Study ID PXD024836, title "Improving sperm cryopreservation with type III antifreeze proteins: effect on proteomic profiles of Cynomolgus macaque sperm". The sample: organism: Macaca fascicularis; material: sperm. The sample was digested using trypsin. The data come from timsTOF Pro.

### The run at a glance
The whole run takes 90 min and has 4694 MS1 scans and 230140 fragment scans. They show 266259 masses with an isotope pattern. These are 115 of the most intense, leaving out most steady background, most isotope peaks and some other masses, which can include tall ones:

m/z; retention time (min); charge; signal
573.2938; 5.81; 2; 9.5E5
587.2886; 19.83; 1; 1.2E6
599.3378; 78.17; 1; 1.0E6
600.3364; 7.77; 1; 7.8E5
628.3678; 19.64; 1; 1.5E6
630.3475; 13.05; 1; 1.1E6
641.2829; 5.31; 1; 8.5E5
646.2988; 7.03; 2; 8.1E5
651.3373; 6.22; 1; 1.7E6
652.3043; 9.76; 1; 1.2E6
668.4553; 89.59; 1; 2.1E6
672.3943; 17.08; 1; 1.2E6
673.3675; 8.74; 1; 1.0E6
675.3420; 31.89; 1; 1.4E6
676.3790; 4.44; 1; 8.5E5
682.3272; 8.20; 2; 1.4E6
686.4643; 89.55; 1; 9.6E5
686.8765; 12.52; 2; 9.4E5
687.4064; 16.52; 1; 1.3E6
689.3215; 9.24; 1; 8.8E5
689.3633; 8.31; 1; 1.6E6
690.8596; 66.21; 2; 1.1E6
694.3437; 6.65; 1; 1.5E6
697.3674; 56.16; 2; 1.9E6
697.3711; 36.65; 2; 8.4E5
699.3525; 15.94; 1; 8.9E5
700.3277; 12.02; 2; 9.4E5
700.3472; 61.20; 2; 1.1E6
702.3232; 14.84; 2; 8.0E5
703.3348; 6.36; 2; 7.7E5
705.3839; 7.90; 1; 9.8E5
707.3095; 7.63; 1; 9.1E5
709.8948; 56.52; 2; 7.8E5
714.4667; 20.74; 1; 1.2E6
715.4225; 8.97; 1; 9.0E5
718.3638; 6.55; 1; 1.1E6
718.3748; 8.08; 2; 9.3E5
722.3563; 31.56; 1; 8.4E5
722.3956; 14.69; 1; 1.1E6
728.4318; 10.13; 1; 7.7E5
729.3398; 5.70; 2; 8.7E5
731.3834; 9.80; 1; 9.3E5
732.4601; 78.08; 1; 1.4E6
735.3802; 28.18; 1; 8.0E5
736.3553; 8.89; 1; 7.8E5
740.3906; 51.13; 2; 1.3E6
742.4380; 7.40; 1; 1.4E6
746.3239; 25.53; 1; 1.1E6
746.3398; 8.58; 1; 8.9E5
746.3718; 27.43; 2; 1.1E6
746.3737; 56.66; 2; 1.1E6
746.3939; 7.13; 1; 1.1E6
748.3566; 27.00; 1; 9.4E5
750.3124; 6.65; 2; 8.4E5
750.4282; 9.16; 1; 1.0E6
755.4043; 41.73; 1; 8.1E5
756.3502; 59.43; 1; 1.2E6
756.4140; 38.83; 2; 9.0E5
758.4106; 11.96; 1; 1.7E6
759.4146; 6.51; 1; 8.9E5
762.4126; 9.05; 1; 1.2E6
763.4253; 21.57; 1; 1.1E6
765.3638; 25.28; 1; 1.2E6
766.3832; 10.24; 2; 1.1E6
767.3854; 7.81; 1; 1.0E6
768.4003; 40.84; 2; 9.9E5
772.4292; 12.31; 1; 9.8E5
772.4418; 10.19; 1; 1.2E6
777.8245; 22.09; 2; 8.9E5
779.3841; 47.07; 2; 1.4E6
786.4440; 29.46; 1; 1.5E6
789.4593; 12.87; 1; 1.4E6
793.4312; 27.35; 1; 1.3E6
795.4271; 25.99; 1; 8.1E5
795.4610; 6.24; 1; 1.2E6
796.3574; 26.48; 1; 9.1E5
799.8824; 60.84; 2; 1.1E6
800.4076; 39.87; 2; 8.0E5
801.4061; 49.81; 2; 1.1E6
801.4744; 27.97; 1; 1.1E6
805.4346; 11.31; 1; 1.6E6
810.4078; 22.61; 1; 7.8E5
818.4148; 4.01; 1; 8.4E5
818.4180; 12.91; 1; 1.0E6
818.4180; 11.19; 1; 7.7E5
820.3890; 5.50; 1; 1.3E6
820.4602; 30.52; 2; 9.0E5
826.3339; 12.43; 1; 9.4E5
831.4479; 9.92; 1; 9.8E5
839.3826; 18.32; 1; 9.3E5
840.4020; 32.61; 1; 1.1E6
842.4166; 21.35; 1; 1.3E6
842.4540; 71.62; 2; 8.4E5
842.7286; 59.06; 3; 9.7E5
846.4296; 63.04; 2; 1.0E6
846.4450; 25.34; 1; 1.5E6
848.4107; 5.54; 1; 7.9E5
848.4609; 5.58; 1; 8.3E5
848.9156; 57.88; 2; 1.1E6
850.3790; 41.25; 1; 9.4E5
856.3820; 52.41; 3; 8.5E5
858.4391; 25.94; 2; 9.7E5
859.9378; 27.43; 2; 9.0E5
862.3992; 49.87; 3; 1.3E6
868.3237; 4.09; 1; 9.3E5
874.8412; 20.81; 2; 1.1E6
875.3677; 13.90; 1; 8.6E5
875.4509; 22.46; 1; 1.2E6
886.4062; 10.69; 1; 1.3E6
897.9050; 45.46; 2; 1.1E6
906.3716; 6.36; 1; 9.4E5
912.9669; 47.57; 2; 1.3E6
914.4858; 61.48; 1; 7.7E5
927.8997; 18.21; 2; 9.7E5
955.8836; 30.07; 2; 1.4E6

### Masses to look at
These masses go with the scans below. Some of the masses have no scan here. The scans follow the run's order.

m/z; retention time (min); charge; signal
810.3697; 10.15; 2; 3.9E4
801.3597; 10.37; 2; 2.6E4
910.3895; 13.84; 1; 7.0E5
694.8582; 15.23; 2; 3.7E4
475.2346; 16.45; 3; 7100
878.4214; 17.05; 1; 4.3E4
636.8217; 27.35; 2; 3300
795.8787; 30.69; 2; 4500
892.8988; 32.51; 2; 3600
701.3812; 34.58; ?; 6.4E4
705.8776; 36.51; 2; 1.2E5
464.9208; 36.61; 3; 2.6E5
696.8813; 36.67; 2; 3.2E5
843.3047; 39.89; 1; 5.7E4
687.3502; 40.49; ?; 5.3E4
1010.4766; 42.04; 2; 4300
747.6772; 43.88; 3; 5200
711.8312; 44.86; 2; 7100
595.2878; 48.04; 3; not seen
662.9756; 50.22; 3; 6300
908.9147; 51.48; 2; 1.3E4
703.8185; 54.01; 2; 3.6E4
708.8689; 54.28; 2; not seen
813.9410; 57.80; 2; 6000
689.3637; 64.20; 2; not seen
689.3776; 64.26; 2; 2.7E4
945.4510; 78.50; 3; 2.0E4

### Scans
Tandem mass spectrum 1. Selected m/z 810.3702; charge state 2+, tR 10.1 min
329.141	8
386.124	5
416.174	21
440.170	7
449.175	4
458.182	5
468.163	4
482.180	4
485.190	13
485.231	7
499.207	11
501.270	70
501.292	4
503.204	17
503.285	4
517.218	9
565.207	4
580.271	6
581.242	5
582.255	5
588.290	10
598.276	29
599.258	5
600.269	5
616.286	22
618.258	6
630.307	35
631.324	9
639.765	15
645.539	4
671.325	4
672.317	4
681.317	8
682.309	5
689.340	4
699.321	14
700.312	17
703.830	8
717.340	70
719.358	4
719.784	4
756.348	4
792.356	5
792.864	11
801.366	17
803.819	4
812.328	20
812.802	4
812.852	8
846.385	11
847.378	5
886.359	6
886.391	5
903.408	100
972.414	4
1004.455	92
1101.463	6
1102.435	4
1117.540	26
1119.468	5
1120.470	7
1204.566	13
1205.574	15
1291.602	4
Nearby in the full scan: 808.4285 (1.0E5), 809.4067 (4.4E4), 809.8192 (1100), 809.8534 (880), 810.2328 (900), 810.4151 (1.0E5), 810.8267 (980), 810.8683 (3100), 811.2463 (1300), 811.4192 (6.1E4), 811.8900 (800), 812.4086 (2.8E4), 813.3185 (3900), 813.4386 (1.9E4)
Possible identities:
#1 VDNSSLTGESEPQTR, probability 99%
Peak identities: 329.141 b3, 416.174 b4, 485.190 b5-H2O, 501.270 y4, 503.204 b5, 588.290 a6, 598.276 b6-H2O, 599.258 b6-NH3, 616.286 b6, 630.307 y5, 689.340 a7, 699.321 b7-H2O, 700.312 b7-NH3, 717.340 b7, 756.348 b8-H2O, 801.366 p-H2O^2+, 846.385 y7, 886.359 b9-NH3, 886.391 y8-NH3, 972.414 b10-H2O, 1004.455 y9, 1101.463 b11-H2O, 1102.435 b11-NH3, 1117.540 y10, 1119.468 b11, 1204.566 y11, 1205.574 y11 M+1, 1291.602 y12

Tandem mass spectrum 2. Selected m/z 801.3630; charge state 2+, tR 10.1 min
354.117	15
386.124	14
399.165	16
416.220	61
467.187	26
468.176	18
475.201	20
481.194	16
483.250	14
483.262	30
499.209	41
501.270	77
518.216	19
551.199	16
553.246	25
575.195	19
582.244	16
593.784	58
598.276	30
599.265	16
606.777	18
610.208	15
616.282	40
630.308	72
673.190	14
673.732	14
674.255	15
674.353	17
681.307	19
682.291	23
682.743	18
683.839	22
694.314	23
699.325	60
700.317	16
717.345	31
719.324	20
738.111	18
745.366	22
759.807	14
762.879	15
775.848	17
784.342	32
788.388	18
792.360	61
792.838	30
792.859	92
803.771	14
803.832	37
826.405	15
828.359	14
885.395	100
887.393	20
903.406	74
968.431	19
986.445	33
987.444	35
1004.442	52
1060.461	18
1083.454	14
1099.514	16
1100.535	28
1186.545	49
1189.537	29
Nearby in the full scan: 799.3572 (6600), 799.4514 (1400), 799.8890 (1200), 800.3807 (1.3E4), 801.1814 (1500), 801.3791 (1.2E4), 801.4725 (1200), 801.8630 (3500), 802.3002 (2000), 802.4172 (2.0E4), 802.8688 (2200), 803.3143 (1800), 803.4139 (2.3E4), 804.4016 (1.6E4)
Relative to scan 1, this peptide measures about 18.01 Da lighter. Shared peaks include scan 1's b6, y4 and y5. Shifted by that mass: that scan's b7 to 699.325, y9 to 986.445, y10 to 1099.514, y11 to 1186.545.
Possible identities:
#1 VDNSSLT(-h2o)GESEPQTR, probability 60%
#2 VDNSS(-h2o)LTGESEPQTR, probability 15%
#3 VDNSSLTGES(-h2o)EPQTR, probability 5%
Peak identities (best match): 483.262 y4-H2O, 501.270 y4, 593.784 y11^2+, 598.276 b6-H2O, 599.265 b6-NH3, 616.282 b6, 630.308 y5, 681.307 b7-H2O, 682.291 b7-NH3, 694.314 y13^2+, 699.325 b7, 700.317 y6-NH3, 717.345 y6, 792.360 p-H2O^2+, 792.859 p-NH3^2+, 828.359 y7-H2O, 885.395 b9, 903.406 y8, 968.431 y9-H2O, 986.445 y9, 987.444 y9 M+1, 1083.454 b11-H2O, 1099.514 y10, 1186.545 y11

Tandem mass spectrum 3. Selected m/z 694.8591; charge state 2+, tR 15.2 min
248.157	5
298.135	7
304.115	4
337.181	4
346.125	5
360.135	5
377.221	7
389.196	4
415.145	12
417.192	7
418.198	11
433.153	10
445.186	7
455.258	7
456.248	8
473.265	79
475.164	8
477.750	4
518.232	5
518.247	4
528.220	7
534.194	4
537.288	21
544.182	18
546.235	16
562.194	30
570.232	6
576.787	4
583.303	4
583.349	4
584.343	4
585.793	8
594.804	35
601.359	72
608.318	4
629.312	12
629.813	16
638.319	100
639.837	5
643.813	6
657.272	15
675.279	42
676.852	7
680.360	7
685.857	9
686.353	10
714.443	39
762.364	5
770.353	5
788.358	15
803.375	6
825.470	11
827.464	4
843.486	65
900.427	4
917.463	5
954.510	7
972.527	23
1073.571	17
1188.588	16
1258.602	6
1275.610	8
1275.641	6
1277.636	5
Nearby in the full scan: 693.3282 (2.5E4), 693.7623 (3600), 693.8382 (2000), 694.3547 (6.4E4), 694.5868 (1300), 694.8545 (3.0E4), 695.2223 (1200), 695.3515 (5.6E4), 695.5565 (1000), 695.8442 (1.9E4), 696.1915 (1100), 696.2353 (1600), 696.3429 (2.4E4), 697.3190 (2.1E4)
Possible identities:
#1 ISDTEEIKPQTK, probability 50%
#2 LSDTEEIKPQTK, probability 50%
Peak identities (best match): 248.157 y2, 298.135 b3-H2O, 360.135 TEE internal, 389.196 a4, 417.192 b4, 433.153 SDTE internal, 455.258 y4-H2O, 473.265 y4, 475.164 DTEE internal, 528.220 b5-H2O, 537.288 y9^2+, 546.235 b5, 583.349 y5-H2O, 585.793 y10-H2O^2+, 594.804 y10^2+, 601.359 y5, 629.312 y11-H2O^2+, 629.813 y11-NH3^2+, 638.319 y11^2+, 657.272 b6-H2O, 675.279 b6, 685.857 p-H2O^2+, 686.353 p-NH3^2+, 714.443 y6, 770.353 b7-H2O, 788.358 b7, 825.470 y7-H2O, 843.486 y7, 954.510 y8-H2O, 972.527 y8, 1073.571 y9, 1188.588 y10, 1258.602 y11-NH3, 1275.641 y11

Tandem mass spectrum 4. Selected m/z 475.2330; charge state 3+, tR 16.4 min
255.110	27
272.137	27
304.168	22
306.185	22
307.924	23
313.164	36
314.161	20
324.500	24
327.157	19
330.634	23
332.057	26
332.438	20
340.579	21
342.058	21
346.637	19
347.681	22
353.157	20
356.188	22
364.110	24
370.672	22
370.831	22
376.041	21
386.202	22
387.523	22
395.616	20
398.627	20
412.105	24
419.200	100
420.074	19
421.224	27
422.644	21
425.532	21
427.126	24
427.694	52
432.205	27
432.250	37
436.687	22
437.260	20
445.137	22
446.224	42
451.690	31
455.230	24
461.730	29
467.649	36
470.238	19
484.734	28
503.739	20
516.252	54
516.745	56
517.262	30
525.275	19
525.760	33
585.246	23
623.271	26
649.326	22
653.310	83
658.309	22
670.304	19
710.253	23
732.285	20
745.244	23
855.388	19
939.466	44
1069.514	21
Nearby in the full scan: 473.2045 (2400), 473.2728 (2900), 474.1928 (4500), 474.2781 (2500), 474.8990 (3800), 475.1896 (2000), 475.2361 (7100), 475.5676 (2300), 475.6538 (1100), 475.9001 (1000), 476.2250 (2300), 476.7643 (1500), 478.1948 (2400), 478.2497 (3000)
Possible identities:
#1 DRFPHSNLTHSL, probability 95%
Peak identities: 255.110 b2-NH3, 272.137 b2, 327.157 b5^2+, 356.188 y3, 370.672 b6^2+, 386.202 y7^2+, 419.200 b3, 427.694 b7^2+, 516.252 b4, 525.760 b9-H2O^2+, 653.310 b5

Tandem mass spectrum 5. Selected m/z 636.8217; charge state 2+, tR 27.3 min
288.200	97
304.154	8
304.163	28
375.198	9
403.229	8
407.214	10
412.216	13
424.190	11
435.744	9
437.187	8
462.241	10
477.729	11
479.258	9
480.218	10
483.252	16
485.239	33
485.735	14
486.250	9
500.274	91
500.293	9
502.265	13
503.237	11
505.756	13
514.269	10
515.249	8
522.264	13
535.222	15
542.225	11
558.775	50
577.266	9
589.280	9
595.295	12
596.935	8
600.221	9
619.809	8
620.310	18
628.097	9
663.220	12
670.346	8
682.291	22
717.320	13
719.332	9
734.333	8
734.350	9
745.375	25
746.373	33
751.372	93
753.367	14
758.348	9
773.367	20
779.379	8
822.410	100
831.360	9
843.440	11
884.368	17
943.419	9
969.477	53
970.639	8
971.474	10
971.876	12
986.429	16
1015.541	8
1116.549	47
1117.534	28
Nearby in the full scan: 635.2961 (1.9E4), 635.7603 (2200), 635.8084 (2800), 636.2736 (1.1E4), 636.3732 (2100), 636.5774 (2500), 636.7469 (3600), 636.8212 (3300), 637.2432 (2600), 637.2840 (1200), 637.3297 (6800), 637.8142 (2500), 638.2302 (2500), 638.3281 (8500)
Possible identities:
#1 GVFFANHPDLR, probability 99%
Peak identities: 288.200 y2, 304.163 b3, 403.229 y3, 480.218 FFAN internal, 483.252 y4-NH3, 485.239 y8^2+, 500.274 y4, 522.264 b5, 558.775 y9^2+, 620.310 y5-NH3, 734.350 y6-NH3, 751.372 y6, 773.367 b7, 822.410 y7, 969.477 y8, 1116.549 y9

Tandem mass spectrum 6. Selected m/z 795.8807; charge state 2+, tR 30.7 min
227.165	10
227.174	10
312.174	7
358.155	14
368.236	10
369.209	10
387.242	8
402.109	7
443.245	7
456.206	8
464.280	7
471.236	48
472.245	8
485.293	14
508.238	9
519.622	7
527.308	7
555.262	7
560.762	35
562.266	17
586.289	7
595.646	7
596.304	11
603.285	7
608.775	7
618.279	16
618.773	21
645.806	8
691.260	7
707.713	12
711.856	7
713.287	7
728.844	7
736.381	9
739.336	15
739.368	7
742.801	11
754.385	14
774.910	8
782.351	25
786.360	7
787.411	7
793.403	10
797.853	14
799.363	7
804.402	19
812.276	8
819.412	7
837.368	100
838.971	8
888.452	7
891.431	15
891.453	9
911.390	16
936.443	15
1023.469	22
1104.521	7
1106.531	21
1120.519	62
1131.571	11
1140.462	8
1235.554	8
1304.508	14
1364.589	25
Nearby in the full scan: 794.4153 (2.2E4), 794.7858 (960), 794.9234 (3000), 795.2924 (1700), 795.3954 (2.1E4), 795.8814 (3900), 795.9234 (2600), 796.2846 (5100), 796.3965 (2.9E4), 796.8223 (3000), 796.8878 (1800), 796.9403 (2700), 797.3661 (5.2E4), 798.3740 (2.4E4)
Possible identities:
#1 LLEDPSVGC(cam)ISGSEK, probability 99%
Peak identities: 227.174 b2, 358.155 LED internal, 443.245 a4, 471.236 b4, 560.762 y11^2+, 603.285 y6-NH3, 618.279 y12^2+, 736.381 b7-H2O, 739.336 y14^2+, 754.385 b7, 793.403 b8-H2O, 837.368 y8, 936.443 y9, 1023.469 y10, 1120.519 y11, 1235.554 y12, 1364.589 y13

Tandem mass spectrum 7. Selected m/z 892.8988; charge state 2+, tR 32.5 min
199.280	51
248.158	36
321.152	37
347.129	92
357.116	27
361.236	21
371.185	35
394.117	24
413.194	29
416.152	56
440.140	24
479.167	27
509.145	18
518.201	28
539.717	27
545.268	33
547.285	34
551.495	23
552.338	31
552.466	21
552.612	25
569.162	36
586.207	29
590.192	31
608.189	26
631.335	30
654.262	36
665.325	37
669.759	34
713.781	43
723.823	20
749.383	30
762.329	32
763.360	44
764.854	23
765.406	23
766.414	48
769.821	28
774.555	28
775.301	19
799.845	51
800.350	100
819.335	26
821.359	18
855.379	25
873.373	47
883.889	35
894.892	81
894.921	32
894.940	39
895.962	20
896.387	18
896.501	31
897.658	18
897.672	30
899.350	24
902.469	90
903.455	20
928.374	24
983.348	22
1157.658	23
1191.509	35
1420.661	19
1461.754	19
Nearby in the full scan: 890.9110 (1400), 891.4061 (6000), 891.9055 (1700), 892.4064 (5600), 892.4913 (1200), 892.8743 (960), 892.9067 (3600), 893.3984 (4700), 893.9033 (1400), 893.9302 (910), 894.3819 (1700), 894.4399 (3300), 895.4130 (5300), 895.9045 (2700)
Possible identities:
#1 SVC(cam)C(cam)TFQHFQELTK, probability 90%
Peak identities: 248.158 y2, 765.406 y6, 799.845 y12^2+, 883.889 p-H2O^2+, 902.469 y7, 1420.661 y11-H2O

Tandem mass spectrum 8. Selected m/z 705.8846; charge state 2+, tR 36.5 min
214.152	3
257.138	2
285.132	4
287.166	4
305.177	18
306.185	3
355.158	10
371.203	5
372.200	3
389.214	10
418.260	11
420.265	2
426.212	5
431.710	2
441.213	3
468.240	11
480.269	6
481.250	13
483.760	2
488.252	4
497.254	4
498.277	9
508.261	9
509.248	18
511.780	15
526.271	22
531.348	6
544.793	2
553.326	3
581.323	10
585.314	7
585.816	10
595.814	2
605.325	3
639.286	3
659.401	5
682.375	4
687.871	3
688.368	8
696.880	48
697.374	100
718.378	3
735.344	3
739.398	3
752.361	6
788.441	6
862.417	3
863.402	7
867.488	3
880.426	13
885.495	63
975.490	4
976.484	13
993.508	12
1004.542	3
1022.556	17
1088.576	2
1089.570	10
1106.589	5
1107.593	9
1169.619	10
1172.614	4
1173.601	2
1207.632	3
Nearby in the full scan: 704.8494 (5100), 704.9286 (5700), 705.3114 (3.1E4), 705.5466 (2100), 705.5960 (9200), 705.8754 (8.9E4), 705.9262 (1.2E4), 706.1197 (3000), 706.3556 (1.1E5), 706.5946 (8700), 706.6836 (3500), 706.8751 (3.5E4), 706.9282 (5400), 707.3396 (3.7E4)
Possible identities:
#1 QLFHPEQLITGK, probability 80%
#2 QIFHPEQLITGK, probability 20%
Peak identities (best match): 214.152 a2, 257.138 FH-CO internal, 285.132 FH internal, 287.166 y3-H2O, 305.177 y3, 355.158 PEQ internal, 371.203 b3-H2O, 389.214 b3, 418.260 y4, 431.710 b7-H2O^2+, 468.240 PEQL internal, 488.252 b8-H2O^2+, 497.254 b8^2+, 498.277 a4, 508.261 b4-H2O, 509.248 b4-NH3, 511.780 y9^2+, 526.271 b4, 531.348 y5, 544.793 b9-H2O^2+, 581.323 PEQLI internal, 585.314 y10^2+, 585.816 y10^2+ M+1, 595.814 b10-NH3^2+, 659.401 y6, 696.880 p-H2O^2+, 697.374 p-NH3^2+, 735.344 b6-NH3, 752.361 b6, 788.441 y7, 862.417 b7-H2O, 863.402 b7-NH3, 867.488 y8-H2O, 880.426 b7, 885.495 y8, 975.490 b8-H2O, 976.484 b8-NH3, 993.508 b8, 1004.542 y9-H2O, 1022.556 y9, 1088.576 b9-H2O, 1089.570 b9-NH3, 1106.589 b9, 1169.619 y10, 1207.632 b10

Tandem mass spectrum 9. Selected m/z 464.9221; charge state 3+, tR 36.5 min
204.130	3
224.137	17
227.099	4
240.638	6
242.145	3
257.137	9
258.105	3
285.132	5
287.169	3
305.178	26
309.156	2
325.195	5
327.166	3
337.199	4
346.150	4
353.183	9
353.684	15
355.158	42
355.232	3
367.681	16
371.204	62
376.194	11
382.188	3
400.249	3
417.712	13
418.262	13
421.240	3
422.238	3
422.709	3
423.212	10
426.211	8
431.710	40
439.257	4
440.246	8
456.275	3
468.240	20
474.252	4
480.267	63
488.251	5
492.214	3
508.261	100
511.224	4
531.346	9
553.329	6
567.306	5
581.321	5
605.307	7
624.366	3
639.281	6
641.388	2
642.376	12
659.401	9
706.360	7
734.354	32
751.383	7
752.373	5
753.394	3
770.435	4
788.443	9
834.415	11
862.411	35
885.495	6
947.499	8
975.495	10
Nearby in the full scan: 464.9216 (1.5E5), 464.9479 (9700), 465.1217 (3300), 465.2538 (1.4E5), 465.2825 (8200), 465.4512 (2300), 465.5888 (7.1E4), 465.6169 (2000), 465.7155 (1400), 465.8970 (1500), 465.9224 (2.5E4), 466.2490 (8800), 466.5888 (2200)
Possible identities: no peptide assigned

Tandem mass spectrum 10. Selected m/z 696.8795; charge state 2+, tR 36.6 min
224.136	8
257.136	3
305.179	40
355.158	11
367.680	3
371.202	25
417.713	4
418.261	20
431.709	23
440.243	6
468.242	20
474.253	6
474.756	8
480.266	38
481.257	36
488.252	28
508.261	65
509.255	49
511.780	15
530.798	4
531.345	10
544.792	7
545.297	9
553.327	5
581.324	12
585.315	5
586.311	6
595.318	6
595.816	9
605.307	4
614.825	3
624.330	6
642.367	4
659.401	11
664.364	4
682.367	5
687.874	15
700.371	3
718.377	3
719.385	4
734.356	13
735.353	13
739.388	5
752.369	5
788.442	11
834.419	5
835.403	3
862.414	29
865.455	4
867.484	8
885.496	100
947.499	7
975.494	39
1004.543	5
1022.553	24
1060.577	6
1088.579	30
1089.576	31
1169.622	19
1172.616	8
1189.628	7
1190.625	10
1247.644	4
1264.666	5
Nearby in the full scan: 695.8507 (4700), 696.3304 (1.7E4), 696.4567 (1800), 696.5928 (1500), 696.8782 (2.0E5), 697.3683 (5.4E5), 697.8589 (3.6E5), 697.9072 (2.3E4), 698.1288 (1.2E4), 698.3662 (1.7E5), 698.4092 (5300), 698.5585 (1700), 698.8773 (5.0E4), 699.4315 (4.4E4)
Possible identities: no peptide assigned

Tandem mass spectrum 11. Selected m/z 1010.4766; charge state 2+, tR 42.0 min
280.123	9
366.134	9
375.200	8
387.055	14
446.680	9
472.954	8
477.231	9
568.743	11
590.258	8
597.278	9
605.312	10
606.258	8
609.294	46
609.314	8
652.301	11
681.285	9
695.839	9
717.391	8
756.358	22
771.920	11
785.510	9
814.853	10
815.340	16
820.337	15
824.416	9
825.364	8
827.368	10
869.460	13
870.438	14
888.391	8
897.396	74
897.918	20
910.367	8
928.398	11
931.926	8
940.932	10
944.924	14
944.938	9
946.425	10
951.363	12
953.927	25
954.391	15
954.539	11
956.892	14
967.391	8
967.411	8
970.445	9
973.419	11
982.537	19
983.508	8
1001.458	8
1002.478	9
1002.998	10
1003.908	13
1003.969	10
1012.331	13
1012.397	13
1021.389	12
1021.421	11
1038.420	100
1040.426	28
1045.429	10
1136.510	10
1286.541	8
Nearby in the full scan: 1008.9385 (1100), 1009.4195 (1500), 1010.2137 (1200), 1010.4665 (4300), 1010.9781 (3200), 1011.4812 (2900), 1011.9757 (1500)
Possible identities:
#1 RYWC(cam)DWALGPLSENPR, probability 35%
Peak identities: 869.460 y8, 967.391 b6, 982.537 y9, 1001.458 p-H2O^2+, 1021.389 b7-NH3, 1038.420 b7

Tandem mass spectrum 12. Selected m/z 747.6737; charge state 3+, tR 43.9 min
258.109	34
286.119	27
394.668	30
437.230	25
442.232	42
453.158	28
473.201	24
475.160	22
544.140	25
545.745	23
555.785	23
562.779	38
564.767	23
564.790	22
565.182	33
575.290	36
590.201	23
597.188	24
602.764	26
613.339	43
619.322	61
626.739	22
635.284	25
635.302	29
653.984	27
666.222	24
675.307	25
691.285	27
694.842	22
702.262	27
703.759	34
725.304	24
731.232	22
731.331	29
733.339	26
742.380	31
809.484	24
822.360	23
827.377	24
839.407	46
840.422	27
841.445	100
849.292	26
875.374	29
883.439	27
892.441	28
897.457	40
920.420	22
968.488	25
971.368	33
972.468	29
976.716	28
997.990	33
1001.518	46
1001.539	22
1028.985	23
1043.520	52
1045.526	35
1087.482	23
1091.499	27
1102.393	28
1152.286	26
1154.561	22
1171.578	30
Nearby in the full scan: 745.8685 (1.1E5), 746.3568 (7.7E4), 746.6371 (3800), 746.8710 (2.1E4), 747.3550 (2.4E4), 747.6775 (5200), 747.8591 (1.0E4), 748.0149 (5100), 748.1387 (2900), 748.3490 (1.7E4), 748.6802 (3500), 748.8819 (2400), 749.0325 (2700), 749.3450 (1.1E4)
Possible identities:
#1 SC(cam)TSESTAFVQAMVEK(carb)SHAK, probability 40%
Peak identities: 442.232 y4, 565.182 b5, 613.339 y5, 742.380 y6, 841.445 y7, 971.368 b9, 1043.520 y9, 1154.561 y10-NH3, 1171.578 y10

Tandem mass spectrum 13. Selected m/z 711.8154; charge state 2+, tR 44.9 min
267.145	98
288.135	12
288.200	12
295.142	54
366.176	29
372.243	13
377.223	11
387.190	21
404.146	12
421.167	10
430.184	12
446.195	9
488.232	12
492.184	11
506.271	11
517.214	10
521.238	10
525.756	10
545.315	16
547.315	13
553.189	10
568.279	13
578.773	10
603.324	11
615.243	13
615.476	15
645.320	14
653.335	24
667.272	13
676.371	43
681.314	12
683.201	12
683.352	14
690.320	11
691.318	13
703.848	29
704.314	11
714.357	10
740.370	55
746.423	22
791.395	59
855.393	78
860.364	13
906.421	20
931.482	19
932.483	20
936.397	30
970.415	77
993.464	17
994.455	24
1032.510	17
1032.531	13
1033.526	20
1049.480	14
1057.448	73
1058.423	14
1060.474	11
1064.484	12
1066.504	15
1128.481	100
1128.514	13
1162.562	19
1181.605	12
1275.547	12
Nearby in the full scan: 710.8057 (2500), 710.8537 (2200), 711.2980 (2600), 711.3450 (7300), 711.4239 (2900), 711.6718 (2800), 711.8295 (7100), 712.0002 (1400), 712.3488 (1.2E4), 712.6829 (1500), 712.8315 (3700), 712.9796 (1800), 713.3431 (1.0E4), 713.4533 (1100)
Possible identities:
#1 FFASDDSFAM(ox)IR, probability 99%
Peak identities: 267.145 a2, 288.200 y2, 295.142 b2, 366.176 b3, 421.167 FASD internal, 506.271 y4, 653.335 y5, 676.371 y6-CH4SO, 740.370 y6, 791.395 y7-CH4SO, 855.393 y7, 906.421 y8-CH4SO, 970.415 y8, 1057.448 y9, 1064.484 y10-CH4SO, 1128.481 y10, 1275.547 y11

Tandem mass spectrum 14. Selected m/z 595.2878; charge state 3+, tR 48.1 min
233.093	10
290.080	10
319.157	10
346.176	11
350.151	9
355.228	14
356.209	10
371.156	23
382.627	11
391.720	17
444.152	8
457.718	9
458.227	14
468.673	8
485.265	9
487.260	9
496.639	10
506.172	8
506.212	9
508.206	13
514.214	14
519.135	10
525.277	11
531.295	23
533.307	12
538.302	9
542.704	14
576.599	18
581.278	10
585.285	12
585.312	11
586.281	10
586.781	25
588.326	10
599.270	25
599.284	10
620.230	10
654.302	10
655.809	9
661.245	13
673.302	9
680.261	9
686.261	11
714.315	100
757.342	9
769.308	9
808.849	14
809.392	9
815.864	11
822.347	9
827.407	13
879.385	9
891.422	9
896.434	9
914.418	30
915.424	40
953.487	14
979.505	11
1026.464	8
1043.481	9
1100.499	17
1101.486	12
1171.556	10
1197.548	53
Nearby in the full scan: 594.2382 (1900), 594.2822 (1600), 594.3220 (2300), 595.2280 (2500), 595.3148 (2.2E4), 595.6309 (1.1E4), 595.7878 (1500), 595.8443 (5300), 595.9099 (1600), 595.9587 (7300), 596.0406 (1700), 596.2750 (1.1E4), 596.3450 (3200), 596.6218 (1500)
Possible identities:
#1 TMLLQPGESLGS(-h2o)YSYR, probability 45%
#2 TMLLQPGESLGSYS(-h2o)YR, probability 45%
Peak identities (best match): 233.093 b2, 346.176 b3, 371.156 PGES internal, 457.718 y8^2+, 599.284 y11^2+, 654.302 y12-H2O^2+, 714.315 y6, 809.392 y7-H2O, 827.407 y7, 896.434 y8-H2O, 1026.464 y9-NH3, 1043.481 y9, 1100.499 y10, 1197.548 y11

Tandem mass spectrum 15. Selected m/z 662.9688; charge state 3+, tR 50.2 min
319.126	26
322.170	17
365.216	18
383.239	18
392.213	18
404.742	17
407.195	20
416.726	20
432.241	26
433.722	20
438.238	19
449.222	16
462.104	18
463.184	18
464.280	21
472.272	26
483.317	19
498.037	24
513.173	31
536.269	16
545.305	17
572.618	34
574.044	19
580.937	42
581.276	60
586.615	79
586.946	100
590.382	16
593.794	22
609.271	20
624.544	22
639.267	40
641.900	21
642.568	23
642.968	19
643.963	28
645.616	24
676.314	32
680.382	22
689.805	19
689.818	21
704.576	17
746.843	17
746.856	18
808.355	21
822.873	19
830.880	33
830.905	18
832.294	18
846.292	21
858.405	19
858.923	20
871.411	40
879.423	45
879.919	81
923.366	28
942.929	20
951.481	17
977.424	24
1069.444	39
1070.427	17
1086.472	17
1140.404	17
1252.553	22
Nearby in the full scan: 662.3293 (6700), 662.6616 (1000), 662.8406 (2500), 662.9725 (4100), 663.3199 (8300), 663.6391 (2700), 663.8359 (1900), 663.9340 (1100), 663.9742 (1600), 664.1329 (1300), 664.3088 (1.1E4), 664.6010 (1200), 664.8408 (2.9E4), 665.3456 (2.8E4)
Possible identities:
#1 DNPK(carb)IVHAFDMEDLGDK, probability 40%
Peak identities: 432.241 y4, 586.615 y15^3+, 586.946 y15^3+ M+1, 639.267 y11^2+, 676.314 y6, 830.905 y14^2+, 879.423 y15^2+, 879.919 y15^2+ M+1, 1069.444 y9

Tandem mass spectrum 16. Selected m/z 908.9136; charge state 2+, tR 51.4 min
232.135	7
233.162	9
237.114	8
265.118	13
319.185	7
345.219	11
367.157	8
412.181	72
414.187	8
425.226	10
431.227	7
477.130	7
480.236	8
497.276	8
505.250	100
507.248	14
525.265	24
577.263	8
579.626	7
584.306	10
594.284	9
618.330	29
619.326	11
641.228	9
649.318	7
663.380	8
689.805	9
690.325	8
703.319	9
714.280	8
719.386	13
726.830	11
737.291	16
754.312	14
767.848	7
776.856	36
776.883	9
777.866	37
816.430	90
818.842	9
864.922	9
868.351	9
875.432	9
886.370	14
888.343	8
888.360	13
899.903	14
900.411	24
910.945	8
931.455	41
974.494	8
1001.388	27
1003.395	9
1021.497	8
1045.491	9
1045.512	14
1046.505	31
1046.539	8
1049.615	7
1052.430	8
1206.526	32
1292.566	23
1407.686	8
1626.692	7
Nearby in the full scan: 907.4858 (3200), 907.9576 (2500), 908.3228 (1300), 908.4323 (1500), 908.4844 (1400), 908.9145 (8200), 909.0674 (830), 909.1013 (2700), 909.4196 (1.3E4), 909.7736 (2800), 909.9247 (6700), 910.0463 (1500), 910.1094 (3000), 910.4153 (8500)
Possible identities:
#1 TYFLSC(cam)NDPTIC(cam)LGR, probability 99%
Peak identities: 232.135 y2, 265.118 b2, 345.219 y3, 412.181 b3, 505.250 y4, 507.248 b4-H2O, 525.265 b4, 594.284 b5-H2O, 618.330 y5, 703.319 y12^2+, 719.386 y6, 754.312 b6-H2O, 767.848 y13-H2O^2+, 776.856 y13^2+, 816.430 y7, 868.351 b7-H2O, 886.370 b7, 899.903 p-H2O^2+, 900.411 p-NH3^2+, 931.455 y8, 1001.388 b8, 1045.512 y9, 1292.566 y11

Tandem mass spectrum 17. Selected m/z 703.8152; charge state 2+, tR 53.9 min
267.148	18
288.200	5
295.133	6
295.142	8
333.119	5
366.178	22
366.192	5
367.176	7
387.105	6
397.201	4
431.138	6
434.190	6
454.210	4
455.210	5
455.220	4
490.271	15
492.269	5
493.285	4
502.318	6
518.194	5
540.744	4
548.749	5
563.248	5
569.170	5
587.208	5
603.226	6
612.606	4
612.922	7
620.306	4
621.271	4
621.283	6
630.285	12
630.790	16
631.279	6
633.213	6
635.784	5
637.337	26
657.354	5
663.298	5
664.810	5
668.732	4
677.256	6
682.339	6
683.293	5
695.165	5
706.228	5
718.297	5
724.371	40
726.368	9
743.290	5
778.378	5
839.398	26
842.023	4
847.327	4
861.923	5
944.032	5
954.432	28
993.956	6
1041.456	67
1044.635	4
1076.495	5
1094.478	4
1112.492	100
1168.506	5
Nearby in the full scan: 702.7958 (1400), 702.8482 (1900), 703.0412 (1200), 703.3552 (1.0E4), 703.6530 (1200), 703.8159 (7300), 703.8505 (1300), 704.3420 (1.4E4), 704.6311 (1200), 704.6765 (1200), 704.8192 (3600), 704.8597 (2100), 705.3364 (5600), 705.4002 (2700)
Against scan 13, the neutral mass is about 16.00 Da lighter. The peaks in common include that scan's b2, b3 and y2. Moved by the same mass: scan 13's y4 to 490.271, y5 to 637.337, y6 to 724.371, y7 to 839.398, y8 to 954.432.
Possible identities:
#1 FFASDDSFAMIR, probability 99%
Peak identities: 267.148 a2, 288.200 y2, 295.142 b2, 366.178 b3, 490.271 y4, 620.306 y5-NH3, 621.283 y11-H2O^2+, 630.285 y11^2+, 630.790 y11^2+ M+1, 637.337 y5, 724.371 y6, 839.398 y7, 954.432 y8, 1041.456 y9, 1094.478 y10-H2O, 1112.492 y10

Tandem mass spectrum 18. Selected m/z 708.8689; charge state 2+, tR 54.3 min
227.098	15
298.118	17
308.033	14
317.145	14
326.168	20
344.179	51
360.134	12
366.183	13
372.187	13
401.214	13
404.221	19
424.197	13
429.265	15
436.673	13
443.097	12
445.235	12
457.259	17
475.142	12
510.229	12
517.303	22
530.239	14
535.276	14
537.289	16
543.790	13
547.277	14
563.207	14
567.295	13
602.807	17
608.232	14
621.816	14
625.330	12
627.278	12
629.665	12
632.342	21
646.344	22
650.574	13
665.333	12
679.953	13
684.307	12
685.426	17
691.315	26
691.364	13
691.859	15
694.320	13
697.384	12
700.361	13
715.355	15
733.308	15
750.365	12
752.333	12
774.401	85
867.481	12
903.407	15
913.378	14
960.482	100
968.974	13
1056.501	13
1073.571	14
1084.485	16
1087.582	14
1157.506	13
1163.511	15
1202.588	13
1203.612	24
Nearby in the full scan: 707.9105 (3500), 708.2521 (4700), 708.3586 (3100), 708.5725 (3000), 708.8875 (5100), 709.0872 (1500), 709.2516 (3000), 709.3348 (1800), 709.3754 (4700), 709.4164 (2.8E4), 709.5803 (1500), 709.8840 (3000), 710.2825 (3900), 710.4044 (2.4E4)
Possible identities:
#1 ITEIWQELTQR, probability 99%
Peak identities: 326.168 b3-H2O, 344.179 b3, 404.221 y3, 429.265 a4, 457.259 b4, 517.303 y4, 537.289 y8^2+, 625.330 b5-H2O, 646.344 y5, 700.361 p-NH3^2+, 774.401 y6, 960.482 y7, 1073.571 y8, 1202.588 y9

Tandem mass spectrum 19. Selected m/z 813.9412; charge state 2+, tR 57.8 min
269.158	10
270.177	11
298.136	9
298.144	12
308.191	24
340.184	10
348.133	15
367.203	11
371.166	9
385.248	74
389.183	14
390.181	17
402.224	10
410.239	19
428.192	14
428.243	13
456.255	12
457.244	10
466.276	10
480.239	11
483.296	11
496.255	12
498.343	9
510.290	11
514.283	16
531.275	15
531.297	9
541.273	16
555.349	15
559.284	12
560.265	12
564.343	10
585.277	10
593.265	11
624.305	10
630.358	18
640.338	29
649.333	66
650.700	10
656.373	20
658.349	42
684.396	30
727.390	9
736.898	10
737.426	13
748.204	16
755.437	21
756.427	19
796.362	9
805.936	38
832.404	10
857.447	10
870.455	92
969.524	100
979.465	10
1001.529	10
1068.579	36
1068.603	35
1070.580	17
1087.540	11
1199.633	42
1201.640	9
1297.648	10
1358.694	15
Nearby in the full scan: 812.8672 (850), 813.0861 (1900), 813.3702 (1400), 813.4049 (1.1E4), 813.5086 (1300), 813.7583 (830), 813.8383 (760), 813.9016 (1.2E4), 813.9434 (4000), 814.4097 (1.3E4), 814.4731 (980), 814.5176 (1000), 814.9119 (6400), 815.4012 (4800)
Possible identities:
#1 GVIGTMVVN(deam)AEGIPIR, probability 98%
Peak identities: 270.177 b3, 385.248 y3, 389.183 GTMV internal, 410.239 b5-H2O, 428.243 b5, 498.343 y4, 541.273 b6-H2O, 555.349 y5, 559.284 b6, 630.358 a7, 640.338 b7-H2O, 658.349 b7, 684.396 y6, 727.390 y14-NH3^2+, 737.426 y7-H2O, 755.437 y7, 870.455 y8, 969.524 y9, 1068.603 y10, 1199.633 y11

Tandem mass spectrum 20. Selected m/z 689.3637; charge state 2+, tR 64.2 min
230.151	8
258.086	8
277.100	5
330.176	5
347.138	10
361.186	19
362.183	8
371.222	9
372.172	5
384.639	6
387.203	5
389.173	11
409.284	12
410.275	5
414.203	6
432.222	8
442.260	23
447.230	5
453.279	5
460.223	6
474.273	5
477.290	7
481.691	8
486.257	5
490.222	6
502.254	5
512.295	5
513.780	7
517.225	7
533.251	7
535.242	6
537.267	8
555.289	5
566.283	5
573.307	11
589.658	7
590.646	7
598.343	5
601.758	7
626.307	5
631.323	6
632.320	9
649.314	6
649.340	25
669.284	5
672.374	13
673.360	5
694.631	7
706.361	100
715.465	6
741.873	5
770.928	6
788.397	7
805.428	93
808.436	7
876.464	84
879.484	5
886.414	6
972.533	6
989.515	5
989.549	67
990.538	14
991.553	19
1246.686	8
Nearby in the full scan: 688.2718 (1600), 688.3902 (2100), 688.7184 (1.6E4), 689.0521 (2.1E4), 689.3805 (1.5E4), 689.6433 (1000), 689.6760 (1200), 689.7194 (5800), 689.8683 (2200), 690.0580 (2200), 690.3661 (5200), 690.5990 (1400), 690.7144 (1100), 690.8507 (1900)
Possible identities:
#1 MSGILAVGPMFVR, probability 99%
Peak identities: 258.086 b3-H2O, 371.222 SGIL internal, 555.289 b6-H2O, 632.320 y5-NH3, 649.340 y5, 672.374 b7, 706.361 y6, 788.397 y7-NH3, 805.428 y7, 808.436 b9-H2O, 876.464 y8, 972.533 y9-NH3, 989.549 y9, 1246.686 y12

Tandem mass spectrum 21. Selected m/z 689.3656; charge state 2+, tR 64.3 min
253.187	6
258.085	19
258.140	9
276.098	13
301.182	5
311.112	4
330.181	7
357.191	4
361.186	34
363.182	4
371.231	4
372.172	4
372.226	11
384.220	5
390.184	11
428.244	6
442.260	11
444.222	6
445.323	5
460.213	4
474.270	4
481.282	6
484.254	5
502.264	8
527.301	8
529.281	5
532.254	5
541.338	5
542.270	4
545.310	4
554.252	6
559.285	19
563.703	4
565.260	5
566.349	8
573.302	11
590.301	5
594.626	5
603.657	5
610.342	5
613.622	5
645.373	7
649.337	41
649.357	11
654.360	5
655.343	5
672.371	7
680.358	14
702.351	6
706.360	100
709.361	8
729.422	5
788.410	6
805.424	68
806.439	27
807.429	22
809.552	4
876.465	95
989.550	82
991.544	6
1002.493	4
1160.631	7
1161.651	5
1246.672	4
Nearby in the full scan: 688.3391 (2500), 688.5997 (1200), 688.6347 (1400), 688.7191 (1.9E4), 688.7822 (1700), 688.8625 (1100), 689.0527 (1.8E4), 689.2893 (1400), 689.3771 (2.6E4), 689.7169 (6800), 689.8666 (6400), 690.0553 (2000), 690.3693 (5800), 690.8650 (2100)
Same precursor as scan 20 and at about the same time. Shared peaks include that scan's b7, y5, y6, y7, y8, y9 and y12.
Possible identities:
#1 MSGILAVGPMFVR, probability 99%
Peak identities: 258.085 b3-H2O, 258.140 SGI internal, 276.098 b3, 474.270 a5, 484.254 b5-H2O, 502.264 b5, 573.302 b6, 649.337 y5, 654.360 b7-H2O, 672.371 b7, 680.358 p-H2O^2+, 706.360 y6, 788.410 y7-NH3, 805.424 y7, 876.465 y8, 989.550 y9, 1246.672 y12

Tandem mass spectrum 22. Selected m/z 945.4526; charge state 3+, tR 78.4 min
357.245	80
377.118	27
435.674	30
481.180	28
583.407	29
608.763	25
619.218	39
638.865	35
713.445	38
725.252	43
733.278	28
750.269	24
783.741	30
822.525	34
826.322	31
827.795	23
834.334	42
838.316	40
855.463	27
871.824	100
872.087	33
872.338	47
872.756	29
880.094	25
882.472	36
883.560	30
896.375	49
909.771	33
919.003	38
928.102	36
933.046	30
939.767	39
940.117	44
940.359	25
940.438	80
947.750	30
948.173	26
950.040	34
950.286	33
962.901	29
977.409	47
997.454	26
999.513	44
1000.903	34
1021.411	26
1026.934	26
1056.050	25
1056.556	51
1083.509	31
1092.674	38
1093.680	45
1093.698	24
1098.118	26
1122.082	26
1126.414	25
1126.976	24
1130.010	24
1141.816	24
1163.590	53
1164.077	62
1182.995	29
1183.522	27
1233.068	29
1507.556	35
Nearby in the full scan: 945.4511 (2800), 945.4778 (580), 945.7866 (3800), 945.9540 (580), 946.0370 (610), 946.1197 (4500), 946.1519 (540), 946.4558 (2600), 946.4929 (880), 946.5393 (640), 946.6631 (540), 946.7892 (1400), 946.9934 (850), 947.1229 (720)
Possible identities:
#1 YGQC(cam)SEIC(cam)GANHSFMPIVAELIPLK, probability 90%
Peak identities: 357.245 y3, 583.407 y5, 725.252 b6, 838.316 b7, 871.824 b15^2+, 872.087 y23^3+, 919.003 y17^2+, 939.767 p-NH3^3+, 1092.674 y10, 1093.680 y10 M+1, 1126.414 b10, 1163.590 y21^2+, 1182.995 b21^2+

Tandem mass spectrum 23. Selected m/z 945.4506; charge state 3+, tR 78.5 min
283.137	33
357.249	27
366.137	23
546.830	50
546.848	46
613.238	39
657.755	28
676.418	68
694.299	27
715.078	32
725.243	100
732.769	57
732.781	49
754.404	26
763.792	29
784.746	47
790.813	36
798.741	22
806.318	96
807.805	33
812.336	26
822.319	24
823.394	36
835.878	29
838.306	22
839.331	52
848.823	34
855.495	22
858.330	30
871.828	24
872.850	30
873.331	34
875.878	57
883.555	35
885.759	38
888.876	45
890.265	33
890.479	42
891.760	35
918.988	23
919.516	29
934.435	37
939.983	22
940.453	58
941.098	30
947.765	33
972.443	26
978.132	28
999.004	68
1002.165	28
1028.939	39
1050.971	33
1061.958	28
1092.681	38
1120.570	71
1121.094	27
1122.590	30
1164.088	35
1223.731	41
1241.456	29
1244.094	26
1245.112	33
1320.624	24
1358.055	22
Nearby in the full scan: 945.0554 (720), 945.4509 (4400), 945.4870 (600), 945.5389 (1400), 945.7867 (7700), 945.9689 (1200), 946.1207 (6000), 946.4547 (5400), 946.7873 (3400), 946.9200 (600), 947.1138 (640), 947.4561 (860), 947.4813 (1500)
Same precursor as scan 22 and at about the same time. The peaks in common include scan 22's b6, b15^2+, y3, y10 and y17^2+.
Possible identities:
#1 YGQC(cam)SEIC(cam)GANHSFMPIVAELIPLK, probability 90%
Peak identities: 357.249 y3, 546.848 y10^2+, 725.243 b6, 732.781 b13^2+, 806.318 b14^2+, 871.828 b15^2+, 890.479 y16^2+, 918.988 y17^2+, 999.004 y18^2+, 1061.958 b19^2+, 1092.681 y10, 1223.731 y11

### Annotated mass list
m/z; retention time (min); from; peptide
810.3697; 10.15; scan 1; VDNSSLTGESEPQTR
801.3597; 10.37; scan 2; VDNSSLT(-h2o)GESEPQTR (uncertain)
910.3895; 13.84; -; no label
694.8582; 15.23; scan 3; ISDTEEIKPQTK (I or L uncertain)
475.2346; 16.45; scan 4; DRFPHSNLTHSL
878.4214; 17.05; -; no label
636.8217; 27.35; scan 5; GVFFANHPDLR
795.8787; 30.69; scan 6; LLEDPSVGC(cam)ISGSEK
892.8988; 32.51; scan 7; SVC(cam)C(cam)TFQHFQELTK
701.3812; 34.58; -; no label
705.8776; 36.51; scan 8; QLFHPEQLITGK (I or L uncertain)
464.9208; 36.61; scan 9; no label
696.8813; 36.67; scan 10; no label
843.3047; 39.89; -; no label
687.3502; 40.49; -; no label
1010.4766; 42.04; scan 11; RYWC(cam)DWALGPLSENPR (only a guess)
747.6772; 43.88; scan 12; SC(cam)TSESTAFVQAMVEK(carb)SHAK (only a guess)
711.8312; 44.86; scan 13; FFASDDSFAM(ox)IR
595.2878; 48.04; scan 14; TMLLQPGESLGS(-h2o)YSYR (site uncertain)
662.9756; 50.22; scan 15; DNPK(carb)IVHAFDMEDLGDK (only a guess)
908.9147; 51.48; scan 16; TYFLSC(cam)NDPTIC(cam)LGR
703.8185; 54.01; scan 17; FFASDDSFAMIR
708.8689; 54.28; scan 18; ITEIWQELTQR
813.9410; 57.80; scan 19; GVIGTMVVN(deam)AEGIPIR
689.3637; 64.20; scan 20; MSGILAVGPMFVR
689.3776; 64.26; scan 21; MSGILAVGPMFVR
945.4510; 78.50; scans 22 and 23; YGQC(cam)SEIC(cam)GANHSFMPIVAELIPLK